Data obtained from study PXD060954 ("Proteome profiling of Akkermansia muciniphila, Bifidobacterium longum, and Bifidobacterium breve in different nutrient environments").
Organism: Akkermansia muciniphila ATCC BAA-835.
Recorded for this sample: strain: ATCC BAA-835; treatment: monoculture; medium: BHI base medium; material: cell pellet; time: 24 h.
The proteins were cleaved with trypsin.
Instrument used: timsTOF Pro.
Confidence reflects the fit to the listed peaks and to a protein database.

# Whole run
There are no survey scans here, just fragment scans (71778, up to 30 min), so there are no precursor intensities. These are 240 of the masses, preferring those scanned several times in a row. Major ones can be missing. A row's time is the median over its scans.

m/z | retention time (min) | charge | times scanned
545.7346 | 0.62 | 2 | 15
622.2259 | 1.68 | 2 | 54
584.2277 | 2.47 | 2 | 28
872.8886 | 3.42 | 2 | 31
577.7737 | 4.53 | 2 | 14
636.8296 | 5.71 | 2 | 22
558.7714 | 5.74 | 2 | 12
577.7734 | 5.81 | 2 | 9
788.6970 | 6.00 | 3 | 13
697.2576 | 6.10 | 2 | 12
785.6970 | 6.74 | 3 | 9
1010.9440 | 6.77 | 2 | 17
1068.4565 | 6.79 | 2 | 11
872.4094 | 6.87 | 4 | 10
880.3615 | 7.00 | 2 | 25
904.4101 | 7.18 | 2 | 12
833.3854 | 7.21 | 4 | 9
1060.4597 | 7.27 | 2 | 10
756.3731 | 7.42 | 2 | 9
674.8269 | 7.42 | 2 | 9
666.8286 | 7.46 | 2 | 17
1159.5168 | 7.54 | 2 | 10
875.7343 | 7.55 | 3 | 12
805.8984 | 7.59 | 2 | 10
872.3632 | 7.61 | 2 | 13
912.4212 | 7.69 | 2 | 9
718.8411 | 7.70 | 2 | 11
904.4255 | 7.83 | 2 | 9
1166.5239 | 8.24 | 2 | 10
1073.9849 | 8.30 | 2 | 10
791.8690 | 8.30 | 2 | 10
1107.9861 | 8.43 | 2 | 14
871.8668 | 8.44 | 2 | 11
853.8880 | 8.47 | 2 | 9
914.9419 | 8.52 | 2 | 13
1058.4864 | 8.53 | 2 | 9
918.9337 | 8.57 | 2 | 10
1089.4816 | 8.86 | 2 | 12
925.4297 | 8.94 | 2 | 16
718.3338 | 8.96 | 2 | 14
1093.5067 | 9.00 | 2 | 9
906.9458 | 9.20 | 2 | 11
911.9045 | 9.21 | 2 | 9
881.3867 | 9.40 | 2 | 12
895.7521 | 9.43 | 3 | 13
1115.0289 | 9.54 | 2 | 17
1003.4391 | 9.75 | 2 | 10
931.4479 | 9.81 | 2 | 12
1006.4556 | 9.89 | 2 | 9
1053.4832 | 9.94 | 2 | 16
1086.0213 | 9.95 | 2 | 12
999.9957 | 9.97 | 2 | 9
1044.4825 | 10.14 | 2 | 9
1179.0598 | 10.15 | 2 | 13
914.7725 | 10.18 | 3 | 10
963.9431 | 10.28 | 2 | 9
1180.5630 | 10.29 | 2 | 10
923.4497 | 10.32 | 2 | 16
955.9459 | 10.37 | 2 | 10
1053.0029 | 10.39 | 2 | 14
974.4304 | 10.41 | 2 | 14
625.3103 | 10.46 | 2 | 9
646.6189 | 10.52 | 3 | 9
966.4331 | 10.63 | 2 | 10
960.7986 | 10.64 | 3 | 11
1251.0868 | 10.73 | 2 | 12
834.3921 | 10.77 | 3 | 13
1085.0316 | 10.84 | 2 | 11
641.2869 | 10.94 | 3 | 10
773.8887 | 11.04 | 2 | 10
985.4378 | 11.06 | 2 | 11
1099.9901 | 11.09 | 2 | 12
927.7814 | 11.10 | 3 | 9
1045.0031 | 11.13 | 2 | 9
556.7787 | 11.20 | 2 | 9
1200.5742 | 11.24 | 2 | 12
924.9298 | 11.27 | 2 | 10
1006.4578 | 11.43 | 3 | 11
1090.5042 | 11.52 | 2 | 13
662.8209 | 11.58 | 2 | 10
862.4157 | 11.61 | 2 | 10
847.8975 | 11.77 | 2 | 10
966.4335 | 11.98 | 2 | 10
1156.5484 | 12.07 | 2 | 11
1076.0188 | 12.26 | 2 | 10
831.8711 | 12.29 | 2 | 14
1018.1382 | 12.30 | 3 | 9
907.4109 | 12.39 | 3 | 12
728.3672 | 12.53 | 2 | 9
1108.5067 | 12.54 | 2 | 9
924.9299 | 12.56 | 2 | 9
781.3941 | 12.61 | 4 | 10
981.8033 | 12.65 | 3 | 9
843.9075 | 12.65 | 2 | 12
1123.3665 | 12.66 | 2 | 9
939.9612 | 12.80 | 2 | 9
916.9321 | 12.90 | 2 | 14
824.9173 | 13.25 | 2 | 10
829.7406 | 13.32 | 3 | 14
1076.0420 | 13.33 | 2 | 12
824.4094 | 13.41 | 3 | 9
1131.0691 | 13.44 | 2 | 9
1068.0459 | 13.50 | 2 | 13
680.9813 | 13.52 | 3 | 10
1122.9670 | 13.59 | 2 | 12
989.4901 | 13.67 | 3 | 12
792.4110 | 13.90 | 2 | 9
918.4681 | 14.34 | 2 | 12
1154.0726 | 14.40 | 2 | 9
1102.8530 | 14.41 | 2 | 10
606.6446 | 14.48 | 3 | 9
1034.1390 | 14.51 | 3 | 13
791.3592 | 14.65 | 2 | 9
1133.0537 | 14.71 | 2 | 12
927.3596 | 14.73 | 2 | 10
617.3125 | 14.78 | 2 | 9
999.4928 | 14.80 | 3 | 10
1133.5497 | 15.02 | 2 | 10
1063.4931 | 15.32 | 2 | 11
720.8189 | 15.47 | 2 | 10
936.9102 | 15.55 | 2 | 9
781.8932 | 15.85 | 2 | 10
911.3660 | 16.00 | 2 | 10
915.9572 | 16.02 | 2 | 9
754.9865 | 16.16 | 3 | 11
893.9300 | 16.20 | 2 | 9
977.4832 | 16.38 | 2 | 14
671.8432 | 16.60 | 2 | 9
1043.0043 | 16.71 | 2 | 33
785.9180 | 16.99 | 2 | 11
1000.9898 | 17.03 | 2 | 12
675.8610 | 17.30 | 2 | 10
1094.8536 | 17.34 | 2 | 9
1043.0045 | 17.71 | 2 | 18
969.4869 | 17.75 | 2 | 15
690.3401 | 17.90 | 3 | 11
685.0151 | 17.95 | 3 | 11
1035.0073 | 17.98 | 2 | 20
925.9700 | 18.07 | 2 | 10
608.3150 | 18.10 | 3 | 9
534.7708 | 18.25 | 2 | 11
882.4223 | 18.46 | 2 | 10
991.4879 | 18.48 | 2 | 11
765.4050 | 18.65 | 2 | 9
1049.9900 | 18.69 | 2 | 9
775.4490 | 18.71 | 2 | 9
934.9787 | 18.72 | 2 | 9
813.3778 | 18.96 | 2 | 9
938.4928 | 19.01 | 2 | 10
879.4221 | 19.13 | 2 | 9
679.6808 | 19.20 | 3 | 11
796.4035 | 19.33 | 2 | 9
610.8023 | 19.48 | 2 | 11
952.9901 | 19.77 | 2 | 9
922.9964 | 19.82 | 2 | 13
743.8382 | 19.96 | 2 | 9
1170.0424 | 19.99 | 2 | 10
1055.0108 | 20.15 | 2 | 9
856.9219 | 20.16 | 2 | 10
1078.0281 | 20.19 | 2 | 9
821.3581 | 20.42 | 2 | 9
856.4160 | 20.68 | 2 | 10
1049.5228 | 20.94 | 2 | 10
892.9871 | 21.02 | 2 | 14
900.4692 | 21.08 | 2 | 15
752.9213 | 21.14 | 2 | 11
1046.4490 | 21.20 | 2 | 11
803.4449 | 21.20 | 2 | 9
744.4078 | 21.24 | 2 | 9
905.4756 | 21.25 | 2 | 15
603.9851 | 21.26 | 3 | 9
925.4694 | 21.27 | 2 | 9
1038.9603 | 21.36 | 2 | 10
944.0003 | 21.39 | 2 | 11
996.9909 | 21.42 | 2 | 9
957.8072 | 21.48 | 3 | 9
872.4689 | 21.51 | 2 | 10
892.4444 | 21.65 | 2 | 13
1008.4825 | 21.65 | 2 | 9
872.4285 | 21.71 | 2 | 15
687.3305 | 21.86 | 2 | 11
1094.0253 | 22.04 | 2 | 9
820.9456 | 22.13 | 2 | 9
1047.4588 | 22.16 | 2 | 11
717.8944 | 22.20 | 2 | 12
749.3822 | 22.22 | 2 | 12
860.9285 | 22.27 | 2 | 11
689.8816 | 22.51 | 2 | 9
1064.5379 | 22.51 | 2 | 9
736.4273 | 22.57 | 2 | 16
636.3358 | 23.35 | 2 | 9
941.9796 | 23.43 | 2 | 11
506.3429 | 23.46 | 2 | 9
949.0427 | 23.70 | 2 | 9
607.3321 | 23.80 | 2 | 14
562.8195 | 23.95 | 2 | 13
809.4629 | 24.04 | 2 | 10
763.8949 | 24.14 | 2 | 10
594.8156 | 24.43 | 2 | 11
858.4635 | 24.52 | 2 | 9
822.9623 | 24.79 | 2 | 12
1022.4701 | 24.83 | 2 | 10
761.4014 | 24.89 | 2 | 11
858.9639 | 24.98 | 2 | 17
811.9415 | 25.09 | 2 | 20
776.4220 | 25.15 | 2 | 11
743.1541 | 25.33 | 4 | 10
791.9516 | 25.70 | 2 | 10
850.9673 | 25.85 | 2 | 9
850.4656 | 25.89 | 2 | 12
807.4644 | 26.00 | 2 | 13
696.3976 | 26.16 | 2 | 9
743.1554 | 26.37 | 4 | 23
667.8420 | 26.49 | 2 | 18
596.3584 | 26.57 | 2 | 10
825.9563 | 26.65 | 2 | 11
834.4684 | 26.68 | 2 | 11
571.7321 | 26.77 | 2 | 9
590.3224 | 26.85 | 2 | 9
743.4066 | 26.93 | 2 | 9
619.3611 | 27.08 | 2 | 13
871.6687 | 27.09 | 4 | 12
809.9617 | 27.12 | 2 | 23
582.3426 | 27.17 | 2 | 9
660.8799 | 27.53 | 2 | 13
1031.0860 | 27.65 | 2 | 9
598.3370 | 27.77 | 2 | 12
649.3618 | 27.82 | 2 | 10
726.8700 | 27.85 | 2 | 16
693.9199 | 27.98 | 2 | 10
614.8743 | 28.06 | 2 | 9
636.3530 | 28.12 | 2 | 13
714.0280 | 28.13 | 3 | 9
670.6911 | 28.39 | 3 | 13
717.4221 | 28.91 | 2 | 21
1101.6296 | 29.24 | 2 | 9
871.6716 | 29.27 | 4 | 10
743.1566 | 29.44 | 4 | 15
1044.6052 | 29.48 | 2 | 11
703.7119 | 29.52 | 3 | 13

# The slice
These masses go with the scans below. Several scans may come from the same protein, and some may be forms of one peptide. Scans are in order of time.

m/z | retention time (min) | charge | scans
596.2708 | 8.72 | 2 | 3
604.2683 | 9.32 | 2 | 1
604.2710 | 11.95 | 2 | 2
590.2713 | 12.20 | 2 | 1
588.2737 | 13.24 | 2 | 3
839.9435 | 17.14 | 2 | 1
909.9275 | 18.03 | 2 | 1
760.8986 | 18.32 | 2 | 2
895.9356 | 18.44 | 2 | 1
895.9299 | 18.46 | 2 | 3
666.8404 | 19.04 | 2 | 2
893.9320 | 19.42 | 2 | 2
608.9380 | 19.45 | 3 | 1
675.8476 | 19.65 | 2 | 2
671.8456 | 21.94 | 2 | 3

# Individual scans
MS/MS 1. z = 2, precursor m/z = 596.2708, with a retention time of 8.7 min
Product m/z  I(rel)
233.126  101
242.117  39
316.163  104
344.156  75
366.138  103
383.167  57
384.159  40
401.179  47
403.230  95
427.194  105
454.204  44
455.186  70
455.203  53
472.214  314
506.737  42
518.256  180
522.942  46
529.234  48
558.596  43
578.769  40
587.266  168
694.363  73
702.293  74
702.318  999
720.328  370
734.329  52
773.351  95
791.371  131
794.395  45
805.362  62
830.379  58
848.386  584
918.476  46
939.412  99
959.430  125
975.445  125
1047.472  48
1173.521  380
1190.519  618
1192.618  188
Peak annotations: 403.230 is y3 +IDR; 518.256 is y4 +D; 720.328 is y5 +W(ox); 791.371 is y6 +A; 848.386 is y7 +G; 1047.472 is y9 +AQ; 344.156 is b4; 401.179 is b5 +G; 472.214 is b6 +A; 702.318 is y5-H2O; 773.351 is y6-H2O; 830.379 is y7-H2O; 959.430 is y8-NH3; 383.167 is b5-H2O; 454.204 is b6-H2O; 455.186 is b6-NH3; 316.163 is a4; 587.266 is parent-H2O(2+)
Peptide: SGAQGAW(ox)DIDR
Probability: 90%

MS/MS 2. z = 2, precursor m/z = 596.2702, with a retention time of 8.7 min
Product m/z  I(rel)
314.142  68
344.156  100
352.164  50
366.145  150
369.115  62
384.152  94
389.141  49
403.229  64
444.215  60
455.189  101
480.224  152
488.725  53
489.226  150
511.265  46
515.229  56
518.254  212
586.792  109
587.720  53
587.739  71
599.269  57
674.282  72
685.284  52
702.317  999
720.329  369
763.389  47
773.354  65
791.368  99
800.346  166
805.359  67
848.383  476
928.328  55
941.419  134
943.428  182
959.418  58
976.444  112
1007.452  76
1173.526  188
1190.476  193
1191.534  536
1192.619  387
Same precursor as scan 1 and at about the same time. Shared peaks include that scan's b4, y3, y4, y5, y6 and y7.
Peak annotations: 403.229 is y3 +IDR; 518.254 is y4 +D; 720.329 is y5 +W(ox); 791.368 is y6 +A; 848.383 is y7 +G; 976.444 is y8 +Q; 488.725 is y8(2+); 344.156 is b4; 674.282 is b7 +GAW(ox); 702.317 is y5-H2O; 773.354 is y6-H2O; 959.418 is y8-NH3; 384.152 is b5-NH3; 455.189 is b6-NH3; 1191.534 is parent; 314.142 is int. GAQG; 389.141 is int. AW(ox)D
Peptide: SGAQGAW(ox)DIDR
Probability: 90%

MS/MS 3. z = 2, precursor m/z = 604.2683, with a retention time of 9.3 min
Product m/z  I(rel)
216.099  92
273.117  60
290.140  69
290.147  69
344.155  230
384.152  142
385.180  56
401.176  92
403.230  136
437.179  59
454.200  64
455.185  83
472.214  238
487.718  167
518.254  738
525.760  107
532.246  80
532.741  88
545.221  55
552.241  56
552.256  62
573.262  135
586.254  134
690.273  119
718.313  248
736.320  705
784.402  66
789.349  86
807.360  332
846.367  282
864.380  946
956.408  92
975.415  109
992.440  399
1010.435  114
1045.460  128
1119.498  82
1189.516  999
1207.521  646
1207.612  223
Against scan 1, the neutral mass is about 15.99 Da heavier. Shared peaks include scan 1's b4, b5, b6, y3 and y4. Moved by the same mass: that scan's y5 to 736.320, y6 to 807.360, y7 to 864.380.
Peak annotations: 290.147 is y2 +DR; 403.230 is y3 +I; 518.254 is y4 +D; 736.320 is y5 +W(diox); 807.360 is y6 +A; 864.380 is y7 +G; 992.440 is y8 +Q; 532.246 is y9(2+) +A; 216.099 is b3 +SGA; 344.155 is b4 +Q; 401.176 is b5 +G; 472.214 is b6 +A; 690.273 is b7 +W(diox); 273.117 is y2-NH3; 718.313 is y5-H2O; 789.349 is y6-H2O; 846.367 is y7-H2O; 975.415 is y8-NH3; 487.718 is y8-H2O(2+); 1045.460 is y9-H2O; 552.241 is y10-NH3(2+); 384.152 is b5-NH3; 454.200 is b6-H2O; 455.185 is b6-NH3; 1207.521 is parent
Peptide: SGAQGAW(diox)DIDR
Probability: 90%

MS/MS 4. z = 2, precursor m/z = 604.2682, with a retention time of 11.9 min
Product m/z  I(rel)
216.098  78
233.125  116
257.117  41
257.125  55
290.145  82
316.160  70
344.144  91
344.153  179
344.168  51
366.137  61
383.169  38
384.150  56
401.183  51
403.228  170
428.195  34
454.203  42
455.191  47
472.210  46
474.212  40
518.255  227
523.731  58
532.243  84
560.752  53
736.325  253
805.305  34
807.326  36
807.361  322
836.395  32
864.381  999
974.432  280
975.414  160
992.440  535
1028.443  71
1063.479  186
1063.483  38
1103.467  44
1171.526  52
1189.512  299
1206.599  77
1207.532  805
The same precursor as scan 3, but 3 min later. Shared peaks include scan 3's y2, y3, y4, y5, y6, y7, y8 and y9(2+).
Peak annotations: 290.145 is y2 +DR; 403.228 is y3 +I; 518.255 is y4 +D; 736.325 is y5 +W(diox); 807.361 is y6 +A; 864.381 is y7 +G; 992.440 is y8 +Q; 1063.479 is y9 +A; 532.243 is y9(2+); 560.752 is y10(2+) +G; 216.098 is b3 +SGA; 344.153 is b4 +Q; 472.210 is b6 +GA; 805.305 is b8 +W(diox)D; 974.432 is y8-H2O; 975.414 is y8-NH3; 523.731 is y9-NH3(2+); 1103.467 is y10-NH3; 383.169 is b5-H2O; 384.150 is b5-NH3; 454.203 is b6-H2O; 455.191 is b6-NH3; 316.160 is a4; 1207.532 is parent; 257.125 is int. GAQ; 344.144 is int. DID
Peptide: SGAQGAW(diox)DIDR
Probability: 90%

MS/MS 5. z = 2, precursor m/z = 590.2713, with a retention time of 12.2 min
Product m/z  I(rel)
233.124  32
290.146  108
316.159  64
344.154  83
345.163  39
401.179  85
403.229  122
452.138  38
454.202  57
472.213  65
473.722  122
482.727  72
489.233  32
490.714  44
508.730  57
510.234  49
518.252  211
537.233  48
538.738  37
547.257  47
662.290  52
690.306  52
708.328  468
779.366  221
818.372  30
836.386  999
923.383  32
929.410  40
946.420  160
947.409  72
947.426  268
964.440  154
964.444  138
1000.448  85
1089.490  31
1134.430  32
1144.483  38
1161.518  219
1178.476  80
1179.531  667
Against scan 2, the neutral mass is about 12.00 Da lighter. Recurring here: that scan's b4, y3 and y4. Shifted by that mass: that scan's b7 to 662.290, y5 to 708.328, y6 to 779.366, y7 to 836.386, y8 to 964.444.
Peak annotations: 290.146 is y2 +DR; 403.229 is y3 +I; 518.252 is y4 +D; 708.328 is y5 +W(kyn); 779.366 is y6 +A; 836.386 is y7 +G; 964.444 is y8 +Q; 482.727 is y8(2+); 344.154 is b4; 401.179 is b5 +G; 472.213 is b6 +A; 662.290 is b7 +W(kyn); 818.372 is y7-H2O; 947.426 is y8-NH3; 473.722 is y8-H2O(2+); 454.202 is b6-H2O; 316.159 is a4; 1179.531 is parent
Peptide: SGAQGAW(kyn)DIDR
Probability: 90%

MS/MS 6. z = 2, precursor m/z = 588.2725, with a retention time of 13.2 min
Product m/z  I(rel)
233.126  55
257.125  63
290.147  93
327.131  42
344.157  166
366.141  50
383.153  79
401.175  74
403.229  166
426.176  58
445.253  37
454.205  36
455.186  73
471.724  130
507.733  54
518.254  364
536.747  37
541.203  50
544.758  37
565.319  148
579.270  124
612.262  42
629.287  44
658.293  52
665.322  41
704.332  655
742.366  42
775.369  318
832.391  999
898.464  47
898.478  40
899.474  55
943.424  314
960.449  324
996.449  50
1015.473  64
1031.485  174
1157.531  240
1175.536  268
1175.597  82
Compared with scan 5, this peptide measures about 4.00 Da lighter. The peaks in common include scan 5's b4, b5, y2, y3 and y4. Shifted by that mass: that scan's b7 to 658.293, y5 to 704.332, y6 to 775.369, y7 to 832.391, y8 to 960.449.
Peak annotations: 290.147 is y2 +DR; 403.229 is y3 +I; 518.254 is y4 +D; 704.332 is y5 +W; 775.369 is y6 +A; 832.391 is y7 +G; 960.449 is y8 +Q; 1031.485 is y9 +A; 544.758 is y10(2+) +G; 344.157 is b4; 401.175 is b5 +G; 658.293 is b7 +AW; 943.424 is y8-NH3; 471.724 is y8-H2O(2+); 507.733 is y9-NH3(2+); 327.131 is b4-NH3; 454.205 is b6-H2O; 455.186 is b6-NH3; 579.270 is parent-H2O(2+); 1175.536 is parent; 257.125 is int. GAQ
Peptide: SGAQGAWDIDR
Probability: 99%

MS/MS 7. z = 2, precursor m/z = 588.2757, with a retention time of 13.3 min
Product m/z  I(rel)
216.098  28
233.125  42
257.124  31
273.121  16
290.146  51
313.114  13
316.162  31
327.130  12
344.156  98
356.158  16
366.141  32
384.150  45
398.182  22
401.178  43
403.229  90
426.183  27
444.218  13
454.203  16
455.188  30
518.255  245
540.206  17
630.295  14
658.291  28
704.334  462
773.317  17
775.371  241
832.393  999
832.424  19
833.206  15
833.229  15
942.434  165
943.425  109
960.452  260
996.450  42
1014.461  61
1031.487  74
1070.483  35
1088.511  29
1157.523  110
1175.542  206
The same precursor as scan 6 and at about the same time. Recurring here: scan 6's y2, y3, y4, y5, y6, y7, y8 and y9.
Peak annotations: 290.146 is y2 +DR; 403.229 is y3 +I; 518.255 is y4 +D; 704.334 is y5 +W; 775.371 is y6 +A; 832.393 is y7 +G; 960.452 is y8 +Q; 1031.487 is y9 +A; 1088.511 is y10 +G; 216.098 is b3 +SGA; 344.156 is b4 +Q; 401.178 is b5 +G; 658.291 is b7 +AW; 773.317 is b8 +D; 273.121 is y2-NH3; 942.434 is y8-H2O; 943.425 is y8-NH3; 1014.461 is y9-NH3; 327.130 is b4-NH3; 384.150 is b5-NH3; 454.203 is b6-H2O; 455.188 is b6-NH3; 316.162 is a4; 630.295 is a7; 1175.542 is parent; 257.124 is int. GAQ
Peptide: SGAQGAWDIDR
Probability: 99%

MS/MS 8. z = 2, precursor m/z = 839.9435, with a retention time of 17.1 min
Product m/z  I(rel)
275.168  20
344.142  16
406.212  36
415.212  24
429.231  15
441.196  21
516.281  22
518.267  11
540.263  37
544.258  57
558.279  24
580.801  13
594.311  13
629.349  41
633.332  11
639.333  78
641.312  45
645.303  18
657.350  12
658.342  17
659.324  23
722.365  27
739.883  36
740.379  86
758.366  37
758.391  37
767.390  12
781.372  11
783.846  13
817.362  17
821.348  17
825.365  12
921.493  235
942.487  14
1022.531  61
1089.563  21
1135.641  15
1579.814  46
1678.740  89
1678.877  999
Peak annotations: 275.168 is y3 +AGK; 406.212 is y4 +M; 921.493 is y9; 1022.531 is y10 +T; 1135.641 is y11 +I; 739.883 is y14(2+) +VDE; 1579.814 is y15 +T; 415.212 is b4; 544.258 is b5 +E; 657.350 is b6 +I; 758.391 is b7 +T; 1089.563 is b10 +PPH; 580.801 is b11(2+) +A; 639.333 is b6-H2O; 740.379 is b7-H2O; 629.349 is a6; 1678.877 is parent; 344.142 is int. VDE
Peptide: VTVDEITPPHALMAGK
Probability: 99%

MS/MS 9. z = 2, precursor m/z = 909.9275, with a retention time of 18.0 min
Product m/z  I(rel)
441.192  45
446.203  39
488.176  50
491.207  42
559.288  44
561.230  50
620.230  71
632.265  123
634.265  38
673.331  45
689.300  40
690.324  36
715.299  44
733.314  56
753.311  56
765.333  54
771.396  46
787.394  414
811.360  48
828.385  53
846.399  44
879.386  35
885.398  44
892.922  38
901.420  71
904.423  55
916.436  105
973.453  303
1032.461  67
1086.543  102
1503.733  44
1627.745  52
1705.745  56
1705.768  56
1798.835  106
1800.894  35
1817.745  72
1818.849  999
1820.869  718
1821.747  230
Peak annotations: 787.394 is y7; 916.436 is y8 +E; 973.453 is y9 +G; 1086.543 is y10 +L; 1705.768 is y15; 446.203 is b3 +INW(diox); 561.230 is b4 +D; 632.265 is b5 +A; 733.314 is b6 +T; 846.399 is b7 +L; 1032.461 is b9 +GE; 715.299 is b6-H2O; 828.385 is b7-H2O; 901.420 is parent-NH3(2+); 1818.849 is parent
Peptide: INW(diox)DATLGEPTADDLR
Probability: 85%
Other contenders: none of these, probability 15%

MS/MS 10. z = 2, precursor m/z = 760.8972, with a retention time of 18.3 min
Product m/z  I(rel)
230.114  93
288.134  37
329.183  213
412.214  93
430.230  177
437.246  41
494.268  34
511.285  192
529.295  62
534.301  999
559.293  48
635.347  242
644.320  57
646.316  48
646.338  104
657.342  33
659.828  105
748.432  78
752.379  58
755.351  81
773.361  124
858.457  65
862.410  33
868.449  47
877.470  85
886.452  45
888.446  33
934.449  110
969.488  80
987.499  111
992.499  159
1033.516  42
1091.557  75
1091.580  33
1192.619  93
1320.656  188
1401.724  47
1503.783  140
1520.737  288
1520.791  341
Peak annotations: 437.246 is y4; 534.301 is y5 +P; 635.347 is y6 +T; 748.432 is y7 +I; 877.470 is y8 +E; 992.499 is y9 +D; 1091.580 is y10 +V; 1192.619 is y11 +T; 646.338 is y12(2+) +V; 230.114 is b2 +TQ; 329.183 is b3 +V; 430.230 is b4 +T; 529.295 is b5 +V; 644.320 is b6 +D; 773.361 is b7 +E; 886.452 is b8 +I; 987.499 is b9 +T; 659.828 is b12(2+) +PPH; 1401.724 is y13-H2O; 412.214 is b4-H2O; 511.285 is b5-H2O; 755.351 is b7-H2O; 868.449 is b8-H2O; 969.488 is b9-H2O; 858.457 is a8; 752.379 is parent-NH3(2+); 1520.791 is parent
Peptide: TQVTVDEITPPHAL
Probability: 99%

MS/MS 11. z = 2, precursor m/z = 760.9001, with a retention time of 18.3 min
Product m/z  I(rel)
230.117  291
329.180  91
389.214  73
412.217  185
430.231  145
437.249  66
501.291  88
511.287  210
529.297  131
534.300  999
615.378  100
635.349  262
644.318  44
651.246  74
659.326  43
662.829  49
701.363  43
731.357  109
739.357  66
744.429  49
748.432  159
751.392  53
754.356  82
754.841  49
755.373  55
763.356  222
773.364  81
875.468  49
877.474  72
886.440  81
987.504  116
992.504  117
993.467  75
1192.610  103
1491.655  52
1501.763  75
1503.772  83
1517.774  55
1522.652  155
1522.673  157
The same precursor as scan 10 and at about the same time. The peaks in common include that scan's b9, y4, y5, y6, y7, y8, y9 and y11.
Peak annotations: 437.249 is y4; 534.300 is y5 +P; 635.349 is y6 +T; 748.432 is y7 +I; 877.474 is y8 +E; 992.504 is y9 +D; 1192.610 is y11 +TV; 230.117 is b2 +TQ; 329.180 is b3 +V; 430.231 is b4 +T; 529.297 is b5 +V; 644.318 is b6 +D; 773.364 is b7 +E; 886.440 is b8 +I; 987.504 is b9 +T; 701.363 is y13-H2O(2+); 412.217 is b4-H2O; 511.287 is b5-H2O
Peptide: TQVTVDEITPPHAL
Probability: 99%

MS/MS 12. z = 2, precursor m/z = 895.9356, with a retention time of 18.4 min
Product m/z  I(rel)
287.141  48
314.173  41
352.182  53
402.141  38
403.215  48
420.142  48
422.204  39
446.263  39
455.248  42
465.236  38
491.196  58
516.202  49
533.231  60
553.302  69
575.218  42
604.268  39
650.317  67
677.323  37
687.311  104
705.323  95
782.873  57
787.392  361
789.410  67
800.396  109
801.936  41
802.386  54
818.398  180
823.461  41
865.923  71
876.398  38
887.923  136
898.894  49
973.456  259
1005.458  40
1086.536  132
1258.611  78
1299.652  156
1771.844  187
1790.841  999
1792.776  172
Peak annotations: 787.392 is y7; 973.456 is y9 +GE; 1086.536 is y10 +L; 1258.611 is y12 +AT; 533.231 is b4; 604.268 is b5 +A; 705.323 is b6 +T; 818.398 is b7 +L; 516.202 is b4-NH3; 687.311 is b6-H2O; 800.396 is b7-H2O; 677.323 is a6; 1790.841 is parent
Peptide: INW(kyn)DATLGEPTADDLR
Probability: 35%
Other contenders: none of these, probability 65%

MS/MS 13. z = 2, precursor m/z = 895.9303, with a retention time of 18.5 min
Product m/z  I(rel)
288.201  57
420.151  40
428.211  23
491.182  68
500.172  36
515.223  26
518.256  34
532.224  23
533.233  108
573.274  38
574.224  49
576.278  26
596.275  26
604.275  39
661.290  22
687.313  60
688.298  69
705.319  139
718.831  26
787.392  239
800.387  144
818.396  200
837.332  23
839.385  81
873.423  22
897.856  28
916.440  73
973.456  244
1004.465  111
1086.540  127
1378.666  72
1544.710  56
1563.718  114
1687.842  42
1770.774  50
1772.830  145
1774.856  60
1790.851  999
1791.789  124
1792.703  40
Compared with scan 9, the neutral mass is about 27.99 Da lighter. The peaks in common include scan 9's y7, y8, y9 and y10. Moved by the same mass: scan 9's b4 to 533.233, b5 to 604.275, b6 to 705.319, b7 to 818.396, b9 to 1004.465.
Peak annotations: 288.201 is y2 +LR; 518.256 is y4 +DD; 787.392 is y7 +PTA; 916.440 is y8 +E; 973.456 is y9 +G; 1086.540 is y10 +L; 1563.718 is y14; 839.385 is y15(2+) +N; 533.233 is b4; 604.275 is b5 +A; 705.319 is b6 +T; 818.396 is b7 +L; 1004.465 is b9 +GE; 515.223 is b4-H2O; 687.313 is b6-H2O; 688.298 is b6-NH3; 800.387 is b7-H2O; 576.278 is a5; 1790.851 is parent; 420.151 is int. NW(kyn)D
Peptide: INW(kyn)DATLGEPTADDLR
Probability: 85%
Other contenders: none of these, probability 15%

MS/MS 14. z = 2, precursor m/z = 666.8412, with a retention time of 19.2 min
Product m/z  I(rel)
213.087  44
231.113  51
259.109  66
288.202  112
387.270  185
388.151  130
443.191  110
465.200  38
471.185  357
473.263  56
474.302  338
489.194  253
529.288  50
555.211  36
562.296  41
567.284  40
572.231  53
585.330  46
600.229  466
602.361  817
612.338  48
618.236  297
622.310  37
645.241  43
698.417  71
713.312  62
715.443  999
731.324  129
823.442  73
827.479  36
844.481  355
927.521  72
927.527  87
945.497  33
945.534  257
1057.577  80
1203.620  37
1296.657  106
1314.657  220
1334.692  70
Peak annotations: 288.202 is y2 +IR; 387.270 is y3 +V; 474.302 is y4 +S; 602.361 is y5 +Q; 715.443 is y6 +L; 844.481 is y7 +E; 945.534 is y8 +T; 259.109 is b2 +(pyro)-EF; 388.151 is b3 +E; 489.194 is b4 +T; 618.236 is b5 +E; 731.324 is b6 +L; 585.330 is y5-NH3; 698.417 is y6-NH3; 927.527 is y8-H2O; 1203.620 is y10-H2O; 471.185 is b4-H2O; 600.229 is b5-H2O; 713.312 is b6-H2O; 231.113 is a2
Peptide: (pyro)-EFETELQSVIR
Probability: 75%
Other contenders: none of these, probability 25%

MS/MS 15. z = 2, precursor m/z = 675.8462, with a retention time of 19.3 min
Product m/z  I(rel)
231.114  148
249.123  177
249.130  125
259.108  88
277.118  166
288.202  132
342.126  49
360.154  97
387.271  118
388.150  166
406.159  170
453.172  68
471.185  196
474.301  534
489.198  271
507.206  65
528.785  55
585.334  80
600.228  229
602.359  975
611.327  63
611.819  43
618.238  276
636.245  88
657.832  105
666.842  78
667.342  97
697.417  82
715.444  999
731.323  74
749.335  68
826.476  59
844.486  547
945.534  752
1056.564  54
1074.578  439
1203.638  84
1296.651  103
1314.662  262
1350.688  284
Peak annotations: 288.202 is y2 +IR; 387.271 is y3 +V; 474.301 is y4 +S; 602.359 is y5 +Q; 715.444 is y6 +L; 844.486 is y7 +E; 945.534 is y8 +T; 1074.578 is y9 +E; 611.327 is y10(2+) +F; 277.118 is b2 +EF; 406.159 is b3 +E; 507.206 is b4 +T; 636.245 is b5 +E; 749.335 is b6 +L; 585.334 is y5-NH3; 826.476 is y7-H2O; 1056.564 is y9-H2O; 528.785 is y9-H2O(2+); 1203.638 is y10-H2O; 259.108 is b2-H2O; 388.150 is b3-H2O; 489.198 is b4-H2O; 618.238 is b5-H2O; 731.323 is b6-H2O; 249.123 is a2; 666.842 is parent-H2O(2+); 1350.688 is parent; 667.342 is parent-H2O(2+)+i
Peptide: EFETELQSVIR
Probability: 99%

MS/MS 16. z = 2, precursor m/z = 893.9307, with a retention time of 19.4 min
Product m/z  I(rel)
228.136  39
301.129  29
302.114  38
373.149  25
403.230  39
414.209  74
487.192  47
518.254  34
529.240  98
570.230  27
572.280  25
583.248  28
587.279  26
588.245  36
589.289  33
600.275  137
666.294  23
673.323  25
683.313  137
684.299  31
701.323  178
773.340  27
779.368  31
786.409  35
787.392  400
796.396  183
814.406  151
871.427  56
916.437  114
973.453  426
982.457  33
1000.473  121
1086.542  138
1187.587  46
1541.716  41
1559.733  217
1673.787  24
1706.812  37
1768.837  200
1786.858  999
Relative to scan 13, this peptide measures about 4.00 Da lighter. Recurring here: that scan's y4, y7, y8, y9 and y10. Shifted by that mass: that scan's b4 to 529.240, b5 to 600.275, b6 to 701.323, b7 to 814.406, b9 to 1000.473.
Peak annotations: 403.230 is y3 +DLR; 518.254 is y4 +D; 589.289 is y5 +A; 787.392 is y7 +PT; 916.437 is y8 +E; 973.453 is y9 +G; 1086.542 is y10 +L; 1187.587 is y11 +T; 1559.733 is y14 +WDA; 1673.787 is y15 +N; 228.136 is b2 +IN; 414.209 is b3 +W; 529.240 is b4 +D; 600.275 is b5 +A; 701.323 is b6 +T; 814.406 is b7 +L; 871.427 is b8 +G; 1000.473 is b9 +E; 673.323 is y6-NH3; 1541.716 is y14-H2O; 583.248 is b5-NH3; 683.313 is b6-H2O; 684.299 is b6-NH3; 796.396 is b7-H2O; 982.457 is b9-H2O; 572.280 is a5; 786.409 is a7; 1786.858 is parent; 301.129 is int. NW; 302.114 is int. WD; 373.149 is int. WDA; 487.192 is int. NWDA
Peptide: INWDATLGEPTADDLR
Probability: 99%

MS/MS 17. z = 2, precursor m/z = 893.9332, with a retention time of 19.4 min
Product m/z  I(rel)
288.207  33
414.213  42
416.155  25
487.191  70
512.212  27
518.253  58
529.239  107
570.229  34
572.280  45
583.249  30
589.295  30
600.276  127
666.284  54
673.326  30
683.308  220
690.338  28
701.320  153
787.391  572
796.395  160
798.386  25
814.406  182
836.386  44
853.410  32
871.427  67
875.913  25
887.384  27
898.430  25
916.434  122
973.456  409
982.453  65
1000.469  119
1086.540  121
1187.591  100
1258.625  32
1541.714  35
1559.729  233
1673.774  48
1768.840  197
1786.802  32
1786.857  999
Same precursor as scan 16 and at about the same time. The peaks in common include scan 16's y5, y7, y8, y9, y10, y11, y14 and y15.
Peak annotations: 518.253 is y4; 589.295 is y5 +A; 690.338 is y6 +T; 787.391 is y7 +P; 916.434 is y8 +E; 973.456 is y9 +G; 1086.540 is y10 +L; 1187.591 is y11 +T; 1258.625 is y12 +A; 1559.729 is y14 +WD; 1673.774 is y15 +N; 414.213 is b3 +INW; 529.239 is b4 +D; 600.276 is b5 +A; 701.320 is b6 +T; 814.406 is b7 +L; 871.427 is b8 +G; 1000.469 is b9 +E; 898.430 is y8-H2O; 1541.714 is y14-H2O; 512.212 is b4-NH3; 583.249 is b5-NH3; 683.308 is b6-H2O; 796.395 is b7-H2O; 853.410 is b8-H2O; 982.453 is b9-H2O; 572.280 is a5; 673.326 is a6; 1786.857 is parent; 416.155 is int. NWD; 487.191 is int. NWDA
Peptide: INWDATLGEPTADDLR
Probability: 99%

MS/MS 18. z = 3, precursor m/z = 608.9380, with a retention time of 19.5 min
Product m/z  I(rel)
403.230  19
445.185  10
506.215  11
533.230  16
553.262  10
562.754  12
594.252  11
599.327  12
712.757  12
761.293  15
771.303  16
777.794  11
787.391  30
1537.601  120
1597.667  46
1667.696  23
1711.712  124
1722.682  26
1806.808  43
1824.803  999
Peak annotations: 403.230 is y3 +DLR; 787.391 is y7; 506.215 is y9(2+) +GE(ca); 562.754 is y10(2+) +L; 1597.667 is y14; 533.230 is y14(3+); 1711.712 is y15 +N; 1537.601 is b14; 1824.803 is parent
Peptide: INWDATLGEPTADDLR and a calcium ion in place of two protons (+37.947 Da), position not fixed by the fragments
Probability: 40%
Other contenders: none of these, probability 60%

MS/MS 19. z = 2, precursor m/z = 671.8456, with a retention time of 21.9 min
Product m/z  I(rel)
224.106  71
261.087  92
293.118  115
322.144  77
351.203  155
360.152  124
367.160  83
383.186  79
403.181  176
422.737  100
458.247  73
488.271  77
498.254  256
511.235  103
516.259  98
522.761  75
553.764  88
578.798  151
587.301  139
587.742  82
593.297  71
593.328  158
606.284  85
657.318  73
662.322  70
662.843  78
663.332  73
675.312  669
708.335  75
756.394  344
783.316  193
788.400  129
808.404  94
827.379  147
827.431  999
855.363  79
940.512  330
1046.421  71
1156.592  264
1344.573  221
Peak annotations: 351.203 is y3 +GFK; 593.328 is y5 +EL; 756.394 is y6 +Y; 827.431 is y7 +A; 940.512 is y8 +I; 1156.592 is y10 +SE; 578.798 is y10(2+); 403.181 is b4; 516.259 is b5 +I; 587.301 is b6 +A; 498.254 is b5-H2O; 488.271 is a5; 662.843 is parent-H2O(2+); 663.332 is parent-NH3(2+)
Peptide: SVSEIAYELGFK
Probability: 99%

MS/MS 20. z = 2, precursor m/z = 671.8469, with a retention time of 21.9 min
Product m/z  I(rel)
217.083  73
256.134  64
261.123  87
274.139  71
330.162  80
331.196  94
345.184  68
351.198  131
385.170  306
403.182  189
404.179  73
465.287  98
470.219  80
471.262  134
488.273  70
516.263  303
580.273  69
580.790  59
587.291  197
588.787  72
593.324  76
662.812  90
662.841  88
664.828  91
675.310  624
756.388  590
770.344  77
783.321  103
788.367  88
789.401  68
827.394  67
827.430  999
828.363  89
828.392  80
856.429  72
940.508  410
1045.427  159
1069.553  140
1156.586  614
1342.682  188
The same precursor as scan 19 and at about the same time. Recurring here: that scan's b4, b5, y3, y5, y6, y7, y8 and y10.
Peak annotations: 351.198 is y3 +GFK; 593.324 is y5 +EL; 756.388 is y6 +Y; 827.430 is y7 +A; 940.508 is y8 +I; 1069.553 is y9 +E; 1156.586 is y10 +S; 274.139 is b3 +SVS; 403.182 is b4 +E; 516.263 is b5 +I; 385.170 is b4-H2O; 662.841 is parent-H2O(2+); 1342.682 is parent; 217.083 is int. SE; 330.162 is int. SEI
Peptide: SVSEIAYELGFK
Probability: 99%

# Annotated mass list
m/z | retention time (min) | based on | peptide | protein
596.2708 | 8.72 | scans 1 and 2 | SGAQGAW(ox)DIDR | Uncharacterized protein (B2UR68)
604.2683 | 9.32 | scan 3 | SGAQGAW(diox)DIDR | Uncharacterized protein (B2UR68)
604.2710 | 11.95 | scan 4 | SGAQGAW(diox)DIDR | Uncharacterized protein (B2UR68)
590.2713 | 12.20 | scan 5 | SGAQGAW(kyn)DIDR | Uncharacterized protein (B2UR68)
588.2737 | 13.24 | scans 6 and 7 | SGAQGAWDIDR | Uncharacterized protein (B2UR68)
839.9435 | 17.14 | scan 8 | VTVDEITPPHALMAGK | Uncharacterized protein (B2UR68)
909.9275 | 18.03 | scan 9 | INW(diox)DATLGEPTADDLR | Uncharacterized protein (B2UR68)
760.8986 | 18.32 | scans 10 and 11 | TQVTVDEITPPHAL | Uncharacterized protein (B2UR68)
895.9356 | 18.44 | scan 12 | INW(kyn)DATLGEPTADDLR (only a guess) | Uncharacterized protein (B2UR68), if the peptide is right
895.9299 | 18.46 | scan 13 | INW(kyn)DATLGEPTADDLR | Uncharacterized protein (B2UR68)
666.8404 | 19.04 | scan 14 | (pyro)-EFETELQSVIR (uncertain) | Uncharacterized protein (B2UR68), if the peptide is right
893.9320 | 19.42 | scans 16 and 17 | INWDATLGEPTADDLR | Uncharacterized protein (B2UR68)
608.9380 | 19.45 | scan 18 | INWDATLGEPTADDLR with a calcium ion in place of two protons (+37.947 Da); the site is not settled (only a guess) | Uncharacterized protein (B2UR68), if the peptide is right
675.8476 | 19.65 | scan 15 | EFETELQSVIR | Uncharacterized protein (B2UR68)
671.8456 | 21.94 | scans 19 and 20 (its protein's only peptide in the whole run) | SVSEIAYELGFK | Transcriptional regulator, AraC family (B2UQU8) (rests on one peptide)

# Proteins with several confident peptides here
- Scans 1, 2, 3, 4, 5, 6, 7, 8, 9, 10, 11, 13, 15, 16 and 17: 5 peptides of Uncharacterized protein (Amuc_1127, B2UR68). These scans cover residues 85-102, 107-117 and 121-147 of its 153 residues. Scans 12, 14 and 18 may belong here too.